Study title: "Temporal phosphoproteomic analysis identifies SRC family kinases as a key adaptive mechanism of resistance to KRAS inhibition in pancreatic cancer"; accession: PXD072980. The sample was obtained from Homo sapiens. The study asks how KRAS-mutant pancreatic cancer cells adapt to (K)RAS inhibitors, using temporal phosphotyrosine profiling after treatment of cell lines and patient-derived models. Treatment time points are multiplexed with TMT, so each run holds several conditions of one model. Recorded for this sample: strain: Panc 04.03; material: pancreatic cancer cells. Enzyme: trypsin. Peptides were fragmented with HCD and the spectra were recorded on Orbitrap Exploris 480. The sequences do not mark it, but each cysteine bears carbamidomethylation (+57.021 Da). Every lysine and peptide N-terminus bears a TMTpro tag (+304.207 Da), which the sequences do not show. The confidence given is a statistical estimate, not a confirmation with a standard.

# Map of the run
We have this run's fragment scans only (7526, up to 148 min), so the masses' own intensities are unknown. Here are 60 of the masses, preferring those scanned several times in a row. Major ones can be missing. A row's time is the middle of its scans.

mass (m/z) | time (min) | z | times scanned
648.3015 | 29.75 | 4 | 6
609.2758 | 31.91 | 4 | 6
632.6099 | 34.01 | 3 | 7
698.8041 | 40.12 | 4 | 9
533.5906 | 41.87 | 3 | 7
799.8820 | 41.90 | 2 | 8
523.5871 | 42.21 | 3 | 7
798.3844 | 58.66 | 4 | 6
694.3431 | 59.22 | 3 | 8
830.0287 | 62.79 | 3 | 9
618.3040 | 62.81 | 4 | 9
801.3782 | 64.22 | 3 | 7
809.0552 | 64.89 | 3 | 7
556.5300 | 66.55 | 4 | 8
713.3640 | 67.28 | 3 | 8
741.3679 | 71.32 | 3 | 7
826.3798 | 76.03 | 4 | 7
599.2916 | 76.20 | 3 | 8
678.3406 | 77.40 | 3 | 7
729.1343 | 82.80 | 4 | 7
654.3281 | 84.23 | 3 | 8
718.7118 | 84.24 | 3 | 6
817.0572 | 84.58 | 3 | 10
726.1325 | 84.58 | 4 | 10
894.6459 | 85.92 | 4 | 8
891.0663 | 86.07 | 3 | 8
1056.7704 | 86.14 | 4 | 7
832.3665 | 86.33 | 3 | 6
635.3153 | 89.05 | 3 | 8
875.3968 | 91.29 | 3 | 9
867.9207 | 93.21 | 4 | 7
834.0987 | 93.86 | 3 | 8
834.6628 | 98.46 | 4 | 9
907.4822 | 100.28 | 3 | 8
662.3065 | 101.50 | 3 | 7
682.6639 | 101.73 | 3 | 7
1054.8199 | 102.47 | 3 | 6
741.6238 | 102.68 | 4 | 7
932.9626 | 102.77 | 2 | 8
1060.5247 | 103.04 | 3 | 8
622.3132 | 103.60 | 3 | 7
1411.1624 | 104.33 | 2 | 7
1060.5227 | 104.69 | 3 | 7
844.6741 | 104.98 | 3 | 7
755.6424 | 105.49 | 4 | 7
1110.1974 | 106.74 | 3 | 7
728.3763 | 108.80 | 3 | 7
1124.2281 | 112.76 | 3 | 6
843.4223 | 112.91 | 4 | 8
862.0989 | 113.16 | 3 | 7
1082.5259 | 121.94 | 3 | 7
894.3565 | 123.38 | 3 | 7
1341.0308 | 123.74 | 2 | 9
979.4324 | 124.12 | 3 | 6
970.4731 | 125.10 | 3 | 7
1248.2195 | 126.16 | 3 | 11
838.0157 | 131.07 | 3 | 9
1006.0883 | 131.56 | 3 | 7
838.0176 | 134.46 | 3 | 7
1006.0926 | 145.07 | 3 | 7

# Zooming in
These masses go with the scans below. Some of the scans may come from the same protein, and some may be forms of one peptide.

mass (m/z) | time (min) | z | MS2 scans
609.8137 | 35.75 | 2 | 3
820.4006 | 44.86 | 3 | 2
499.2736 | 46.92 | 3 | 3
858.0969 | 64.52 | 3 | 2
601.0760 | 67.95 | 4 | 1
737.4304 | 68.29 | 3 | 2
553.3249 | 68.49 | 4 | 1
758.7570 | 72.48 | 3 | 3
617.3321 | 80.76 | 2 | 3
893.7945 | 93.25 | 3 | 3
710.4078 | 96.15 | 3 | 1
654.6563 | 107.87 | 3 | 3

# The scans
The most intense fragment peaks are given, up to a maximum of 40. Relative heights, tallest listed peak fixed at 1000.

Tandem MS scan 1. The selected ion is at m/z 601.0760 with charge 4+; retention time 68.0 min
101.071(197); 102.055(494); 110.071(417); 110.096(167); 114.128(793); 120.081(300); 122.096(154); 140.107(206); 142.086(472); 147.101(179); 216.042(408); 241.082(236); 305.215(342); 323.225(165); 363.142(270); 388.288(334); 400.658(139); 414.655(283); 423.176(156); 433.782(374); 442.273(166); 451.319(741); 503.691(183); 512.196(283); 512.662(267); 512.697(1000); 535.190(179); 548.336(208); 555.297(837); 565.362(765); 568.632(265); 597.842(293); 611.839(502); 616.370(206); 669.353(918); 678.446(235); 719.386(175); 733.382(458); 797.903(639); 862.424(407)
Peak annotations: 451.319: y1+ | 565.362: y2+ | 678.446: y3+ | 433.782: b2++ | 555.297: b3++ | 611.839: b4++ | 669.353: b5++ | 733.382: b6++ | 797.903: b7++ | 862.424: b8++ | 548.336: y2-NH3+ | 101.071: immonium Q | 102.055: immonium E | 216.042: immonium Y(ph) | 305.215: whole tag
Candidates, best first:
1. EKY[+79.9663]IDQEELNK (0.98)
Source protein: Heat shock protein HSP 90-alpha (HSP90AA1, P07900) (or a close relative)

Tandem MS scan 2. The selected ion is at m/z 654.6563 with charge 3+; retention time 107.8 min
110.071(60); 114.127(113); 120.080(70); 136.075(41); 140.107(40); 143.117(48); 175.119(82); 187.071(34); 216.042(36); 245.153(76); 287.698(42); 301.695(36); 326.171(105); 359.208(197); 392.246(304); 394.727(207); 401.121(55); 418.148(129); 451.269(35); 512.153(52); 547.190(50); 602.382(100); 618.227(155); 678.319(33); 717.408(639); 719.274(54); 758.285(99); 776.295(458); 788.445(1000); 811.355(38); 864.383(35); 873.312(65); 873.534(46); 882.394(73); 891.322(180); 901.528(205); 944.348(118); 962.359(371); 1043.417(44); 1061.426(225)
Peak annotations: 175.119: y1+ | 418.148: y2+ | 547.190: y3+ | 618.227: y4+ | 719.274: y5+ | 776.295: y6+ | 891.322: y7+ | 962.359: y8+ | 1061.426: y9+ | 392.246: b1+ | 602.382: b3+ | 717.408: b4+ | 788.445: b5+ | 901.528: b6+ | 401.121: y2-NH3+ | 758.285: y6-H2O+ | 873.312: y7-H2O+ | 944.348: y8-H2O+ | 1043.417: y9-H2O+ | 873.534: a6+ | 187.071: int(DA) | 326.171: int(PLD) | 136.075: immonium Y | 216.042: immonium Y(ph)
Candidates, best first:
1. SPLDAIVADGTAEY[+79.9663]R (0.99)
Source protein: Phospholipid-transporting ATPase IC (ATP8B1, O43520)

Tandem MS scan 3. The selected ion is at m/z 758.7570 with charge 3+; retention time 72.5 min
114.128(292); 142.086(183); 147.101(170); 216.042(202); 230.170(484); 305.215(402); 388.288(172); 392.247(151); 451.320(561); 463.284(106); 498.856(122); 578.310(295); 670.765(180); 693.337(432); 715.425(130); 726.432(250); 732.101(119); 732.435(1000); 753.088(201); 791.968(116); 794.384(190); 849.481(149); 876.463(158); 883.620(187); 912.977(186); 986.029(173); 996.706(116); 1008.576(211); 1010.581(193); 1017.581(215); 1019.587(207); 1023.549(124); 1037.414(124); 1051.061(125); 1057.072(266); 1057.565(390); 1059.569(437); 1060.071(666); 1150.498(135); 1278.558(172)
Peak annotations: 451.320: y1+ | 883.620: y2+ | 996.706: y3+ | 498.856: y3++ | 392.247: b1+ | 463.284: b2+ | 578.310: b3+ | 693.337: b4+ | 794.384: b5+ | 1037.414: b6+ | 1150.498: b7+ | 1278.558: b8+ | 732.435: y6-NH3++ | 753.088: prec-NH3+++ | 216.042: immonium Y(ph) | 305.215: whole tag
Candidates, best first:
1. SADDTY[+79.9663]LQLKK (0.99)
Source protein: Pleckstrin homology domain-containing family A member 7 (PLEKHA7, Q6IQ23)

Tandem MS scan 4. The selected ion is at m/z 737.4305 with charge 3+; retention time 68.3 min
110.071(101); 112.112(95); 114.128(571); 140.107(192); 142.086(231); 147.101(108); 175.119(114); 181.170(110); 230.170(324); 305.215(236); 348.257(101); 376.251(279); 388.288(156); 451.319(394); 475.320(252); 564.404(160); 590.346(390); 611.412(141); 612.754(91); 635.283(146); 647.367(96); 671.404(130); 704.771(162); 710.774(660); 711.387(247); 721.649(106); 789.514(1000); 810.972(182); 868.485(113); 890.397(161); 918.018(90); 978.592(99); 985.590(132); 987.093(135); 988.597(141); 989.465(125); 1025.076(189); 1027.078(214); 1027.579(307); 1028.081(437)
Peak annotations: 451.319: y1+ | 564.404: y2+ | 789.514: y4+ | 611.412: y5++ | 810.972: y8++ | 868.485: y9++ | 918.018: y10++ | 376.251: b1+ | 475.320: b2+ | 590.346: b3+ | 647.367: b4+ | 890.397: b5+ | 989.465: b6+ | 711.387: b7++ | 348.257: a1+ | 704.771: prec-H3PO4+++ | 305.215: whole tag
Candidates, best first:
1. AVDGY[+79.9663]VKPQIK (0.99)
Source protein: Signal transducer and activator of transcription 5A (STAT5A, P42229) (or a close relative)

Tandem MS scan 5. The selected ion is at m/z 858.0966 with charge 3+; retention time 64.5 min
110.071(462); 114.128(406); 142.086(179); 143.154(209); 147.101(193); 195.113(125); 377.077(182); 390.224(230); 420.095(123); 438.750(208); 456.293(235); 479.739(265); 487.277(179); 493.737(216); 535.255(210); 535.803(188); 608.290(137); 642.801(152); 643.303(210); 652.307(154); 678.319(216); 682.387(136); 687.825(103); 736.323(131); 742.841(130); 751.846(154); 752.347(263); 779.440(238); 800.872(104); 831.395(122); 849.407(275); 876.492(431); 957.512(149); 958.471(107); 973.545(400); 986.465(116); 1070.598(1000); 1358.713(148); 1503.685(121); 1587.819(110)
Peak annotations: 456.293: y4+ | 682.387: y6+ | 779.440: y7+ | 390.224: y7++ | 876.492: y8+ | 438.750: y8++ | 973.545: y9+ | 487.277: y9++ | 1070.598: y10+ | 535.803: y10++ | 736.323: b3+ | 849.407: b4+ | 986.465: b5+ | 493.737: b5++ | 608.290: b7++ | 751.846: b10++ | 831.395: b4-H2O+ | 535.255: b6-H2O++ | 642.801: b8-H2O++ | 678.319: b9-H2O++ | 742.841: b10-H2O++ | 958.471: a5+ | 195.113: int(PP) | 110.071: immonium H | 643.303: b8-H2O++ isotope | 752.347: b10++ isotope
Candidates, best first:
1. Y[+79.9663]STLHTQSAEPPPPPEPARI (0.99)
Source protein: CD99 antigen-like protein 2 (CD99L2, Q8TCZ2)

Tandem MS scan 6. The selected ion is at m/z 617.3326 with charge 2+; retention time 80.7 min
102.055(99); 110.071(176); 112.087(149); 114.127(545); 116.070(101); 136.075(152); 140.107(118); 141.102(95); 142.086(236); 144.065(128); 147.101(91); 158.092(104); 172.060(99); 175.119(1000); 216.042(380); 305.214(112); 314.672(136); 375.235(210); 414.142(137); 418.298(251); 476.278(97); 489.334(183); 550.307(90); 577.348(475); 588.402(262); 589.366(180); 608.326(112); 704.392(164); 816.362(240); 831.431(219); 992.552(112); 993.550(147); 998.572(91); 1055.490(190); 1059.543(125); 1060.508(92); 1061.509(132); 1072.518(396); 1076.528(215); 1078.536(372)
Peak annotations: 175.119: y1+ | 816.362: y6+ | 418.298: b1+ | 489.334: b2+ | 588.402: b3+ | 831.431: b4+ | 1059.543: b6+ | 158.092: y1-NH3+ | 608.326: prec-H2O++ | 414.142: int(AVY[+79.9663]) | 112.087: immonium R-NH3 | 136.075: immonium Y | 216.042: immonium Y(ph) | 305.214: whole tag
Candidates, best first:
1. LAVY[+79.9663]IDR (0.99)
Source protein: Prelamin-A/C (LMNA, P02545)

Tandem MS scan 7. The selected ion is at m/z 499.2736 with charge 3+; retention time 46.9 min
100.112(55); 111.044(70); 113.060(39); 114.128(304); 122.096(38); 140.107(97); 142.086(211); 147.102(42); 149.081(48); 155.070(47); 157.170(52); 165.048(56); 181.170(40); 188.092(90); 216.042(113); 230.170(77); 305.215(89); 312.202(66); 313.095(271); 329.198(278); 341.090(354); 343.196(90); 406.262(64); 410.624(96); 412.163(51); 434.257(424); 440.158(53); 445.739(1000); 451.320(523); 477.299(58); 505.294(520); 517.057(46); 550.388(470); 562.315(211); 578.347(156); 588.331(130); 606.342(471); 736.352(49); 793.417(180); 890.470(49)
Peak annotations: 451.320: y1+ | 550.388: y2+ | 793.417: y3+ | 890.470: y4+ | 445.739: y4++ | 434.257: b1+ | 505.294: b2+ | 606.342: b3+ | 588.331: b3-H2O+ | 406.262: a1+ | 477.299: a2+ | 578.347: a3+ | 313.095: int(PY[+79.9663]-CO) | 341.090: int(PY[+79.9663]) | 440.158: int(PY[+79.9663]V) | 216.042: immonium Y(ph) | 305.215: whole tag
Candidates, best first:
1. EATPY[+79.9663]VK (0.99)
Source protein: Beta-1-syntrophin (SNTB1, Q13884)

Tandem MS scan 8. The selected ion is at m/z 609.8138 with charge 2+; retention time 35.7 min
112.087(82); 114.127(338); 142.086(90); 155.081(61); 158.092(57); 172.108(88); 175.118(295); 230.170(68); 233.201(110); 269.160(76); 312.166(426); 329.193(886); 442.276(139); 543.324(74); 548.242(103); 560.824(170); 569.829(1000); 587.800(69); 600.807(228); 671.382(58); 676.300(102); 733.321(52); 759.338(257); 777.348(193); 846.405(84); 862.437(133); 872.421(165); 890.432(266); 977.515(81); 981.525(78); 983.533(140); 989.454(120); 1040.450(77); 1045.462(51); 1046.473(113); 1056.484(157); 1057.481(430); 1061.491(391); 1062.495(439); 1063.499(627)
Peak annotations: 175.118: y1+ | 329.193: y3+ | 442.276: y4+ | 543.324: y5+ | 671.382: y6+ | 548.242: b1+ | 676.300: b2+ | 777.348: b3+ | 890.432: b4+ | 158.092: y1-NH3+ | 312.166: y3-NH3+ | 759.338: b3-H2O+ | 872.421: b4-H2O+ | 862.437: a4+ | 560.824: prec-H3PO4++ | 600.807: prec-H2O++ | 155.081: int(PG) | 112.087: immonium R-NH3
Candidates, best first:
1. Y[+79.9663]QTLPGR (0.99)
Source protein: Pleckstrin homology domain-containing family A member 7 (PLEKHA7, Q6IQ23)

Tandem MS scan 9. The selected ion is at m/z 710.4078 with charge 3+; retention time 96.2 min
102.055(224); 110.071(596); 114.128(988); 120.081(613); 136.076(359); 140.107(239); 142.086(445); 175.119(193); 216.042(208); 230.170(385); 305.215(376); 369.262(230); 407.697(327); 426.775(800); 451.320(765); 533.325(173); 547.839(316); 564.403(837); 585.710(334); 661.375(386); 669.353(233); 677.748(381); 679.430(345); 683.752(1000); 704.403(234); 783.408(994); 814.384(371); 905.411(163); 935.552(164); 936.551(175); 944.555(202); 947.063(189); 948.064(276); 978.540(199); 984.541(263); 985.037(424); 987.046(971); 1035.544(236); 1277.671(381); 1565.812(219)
Peak annotations: 451.320: y1+ | 564.403: y2+ | 679.430: y3+ | 1035.544: y5+ | 1277.671: y7+ | 369.262: b1++ | 426.775: b2++ | 547.839: b4++ | 669.353: b5++ | 1565.812: b7+ | 783.408: b7++ | 677.748: prec-H3PO4+++ | 704.403: prec-H2O+++ | 102.055: immonium E | 136.076: immonium Y | 216.042: immonium Y(ph) | 305.215: whole tag
Candidates, best first:
1. KDLEY[+79.9663]LDLK (0.99)
Source protein: Pleckstrin homology domain-containing family A member 7 (PLEKHA7, Q6IQ23)

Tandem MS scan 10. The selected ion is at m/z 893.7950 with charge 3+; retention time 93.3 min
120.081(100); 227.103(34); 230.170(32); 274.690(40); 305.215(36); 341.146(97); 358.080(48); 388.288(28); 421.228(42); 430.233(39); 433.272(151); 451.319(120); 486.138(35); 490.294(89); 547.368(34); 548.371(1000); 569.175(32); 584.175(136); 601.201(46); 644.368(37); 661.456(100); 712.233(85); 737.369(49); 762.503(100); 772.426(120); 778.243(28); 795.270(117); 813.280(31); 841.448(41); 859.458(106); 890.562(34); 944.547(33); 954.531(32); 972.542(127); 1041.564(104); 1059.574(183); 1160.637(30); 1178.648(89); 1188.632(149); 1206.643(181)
Peak annotations: 451.319: y1+ | 548.371: y2+ | 274.690: y2++ | 661.456: y3+ | 762.503: y4+ | 890.562: y5+ | 737.369: y9++ | 433.272: b1+ | 490.294: b2+ | 644.368: b4+ | 772.426: b5+ | 859.458: b6+ | 972.542: b7+ | 1059.574: b8+ | 1206.643: b9+ | 841.448: b6-H2O+ | 954.531: b7-H2O+ | 1041.564: b8-H2O+ | 1188.632: b9-H2O+ | 944.547: a7+ | 1178.648: a9+ | 227.103: int(PE) | 341.146: int(PEN) | 358.080: int(NY[+79.9663]) | 486.138: int(NY[+79.9663]Q) | 584.175: int(PENY[+79.9663]) | 712.233: int(PENY[+79.9663]Q) | 813.280: int(PENY[+79.9663]QT) | 120.081: immonium F | 305.215: whole tag
Candidates, best first:
1. QGPGQSLSFPENY[+79.9663]QTLPK (0.99)
Source protein: Pleckstrin homology domain-containing family A member 7 (PLEKHA7, Q6IQ23)

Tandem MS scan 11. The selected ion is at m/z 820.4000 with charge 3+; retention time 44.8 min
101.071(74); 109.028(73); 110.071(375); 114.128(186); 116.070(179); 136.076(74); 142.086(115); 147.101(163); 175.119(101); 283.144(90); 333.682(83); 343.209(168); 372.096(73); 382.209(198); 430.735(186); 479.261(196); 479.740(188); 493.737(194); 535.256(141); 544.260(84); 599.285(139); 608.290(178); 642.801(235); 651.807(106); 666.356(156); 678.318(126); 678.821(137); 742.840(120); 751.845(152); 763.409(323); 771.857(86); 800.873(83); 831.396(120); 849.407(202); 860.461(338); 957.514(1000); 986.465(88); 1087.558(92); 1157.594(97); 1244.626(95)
Compared with scan 5, the neutral mass is about 113.09 Da lighter. Shared peaks include that scan's b4+, b5+, b5++, b7++ and b10++. Moved by the same mass, divided by the ion's charge: scan 5's y4+ to 343.209 (y3+ here), y7+ to 666.356 (y6+ here), y7++ to 333.682 (y6++ here), y8+ to 763.409 (y7+ here), y8++ to 382.209 (y7++ here).
Peak annotations: 175.119: y1+ | 343.209: y3+ | 666.356: y6+ | 333.682: y6++ | 763.409: y7+ | 382.209: y7++ | 860.461: y8+ | 430.735: y8++ | 957.514: y9+ | 479.261: y9++ | 1157.594: y11+ | 1244.626: y12+ | 849.407: b4+ | 986.465: b5+ | 493.737: b5++ | 544.260: b6++ | 608.290: b7++ | 651.807: b8++ | 751.845: b10++ | 831.396: b4-H2O+ | 535.256: b6-H2O++ | 599.285: b7-H2O++ | 642.801: b8-H2O++ | 678.318: b9-H2O++ | 742.840: b10-H2O++ | 101.071: immonium Q | 110.071: immonium H | 136.076: immonium Y | 678.821: b9-H2O++ isotope
Candidates, best first:
1. Y[+79.9663]STLHTQSAEPPPPPEPAR (0.99)
Source protein: CD99 antigen-like protein 2 (CD99L2, Q8TCZ2)

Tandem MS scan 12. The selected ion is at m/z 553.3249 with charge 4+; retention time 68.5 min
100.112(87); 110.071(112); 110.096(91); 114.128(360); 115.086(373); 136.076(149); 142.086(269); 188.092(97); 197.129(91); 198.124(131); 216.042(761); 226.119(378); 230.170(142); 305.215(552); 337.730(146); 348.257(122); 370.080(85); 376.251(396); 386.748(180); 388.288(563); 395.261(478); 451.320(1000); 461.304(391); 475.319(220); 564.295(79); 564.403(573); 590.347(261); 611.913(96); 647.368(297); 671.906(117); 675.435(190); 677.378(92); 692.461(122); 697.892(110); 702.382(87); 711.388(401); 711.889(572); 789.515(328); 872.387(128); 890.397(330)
Same neutral mass as scan 4, in a different charge state and at about the same time. Shared peaks include that scan's b2+, b3+, b4+, b5+, b7++, y1+, y2+ and y4+.
Peak annotations: 451.320: y1+ | 564.403: y2+ | 692.461: y3+ | 789.515: y4+ | 395.261: y4++ | 376.251: b1+ | 475.319: b2+ | 590.347: b3+ | 647.368: b4+ | 890.397: b5+ | 711.388: b7++ | 675.435: y3-NH3+ | 386.748: y4-NH3++ | 872.387: b5-H2O+ | 702.382: b7-H2O++ | 348.257: a1+ | 198.124: int(PQ-CO) | 226.119: int(PQ) | 136.076: immonium Y | 216.042: immonium Y(ph) | 305.215: whole tag | 711.889: b7++ isotope
Candidates, best first:
1. AVDGY[+79.9663]VKPQIK (0.99)
Source protein: Signal transducer and activator of transcription 5A (STAT5A, P42229) (or a close relative)

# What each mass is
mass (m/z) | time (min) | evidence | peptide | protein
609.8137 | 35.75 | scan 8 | Y[+79.9663]QTLPGR | PLEKHA7
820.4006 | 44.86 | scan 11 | Y[+79.9663]STLHTQSAEPPPPPEPAR | CD99L2
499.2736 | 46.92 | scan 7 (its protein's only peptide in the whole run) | EATPY[+79.9663]VK | SNTB1 (rests on one peptide)
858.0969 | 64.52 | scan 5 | Y[+79.9663]STLHTQSAEPPPPPEPARI | CD99L2
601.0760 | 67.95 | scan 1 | EKY[+79.9663]IDQEELNK | HSP90AA1 (or a close relative)
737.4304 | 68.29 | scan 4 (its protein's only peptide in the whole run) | AVDGY[+79.9663]VKPQIK | STAT5A (or a close relative) (rests on one peptide)
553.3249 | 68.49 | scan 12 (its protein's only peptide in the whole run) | AVDGY[+79.9663]VKPQIK | STAT5A (or a close relative) (rests on one peptide)
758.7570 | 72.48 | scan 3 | SADDTY[+79.9663]LQLKK | PLEKHA7
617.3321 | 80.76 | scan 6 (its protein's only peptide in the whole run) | LAVY[+79.9663]IDR | LMNA (rests on one peptide)
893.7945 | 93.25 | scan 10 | QGPGQSLSFPENY[+79.9663]QTLPK | PLEKHA7
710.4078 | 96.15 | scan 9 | KDLEY[+79.9663]LDLK | PLEKHA7
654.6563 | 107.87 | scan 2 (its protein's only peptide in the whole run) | SPLDAIVADGTAEY[+79.9663]R | ATP8B1 (rests on one peptide)

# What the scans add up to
- Scans 3, 8, 9 and 10: 4 peptides of Pleckstrin homology domain-containing family A member 7 (PLEKHA7, Q6IQ23). These scans cover residues 458-475, 651-669 and 1011-1017 of its 1121 residues.
- Scans 5 and 11: 2 peptides of CD99 antigen-like protein 2 (CD99L2, Q8TCZ2). These scans cover residues 243-262 of its 262 residues.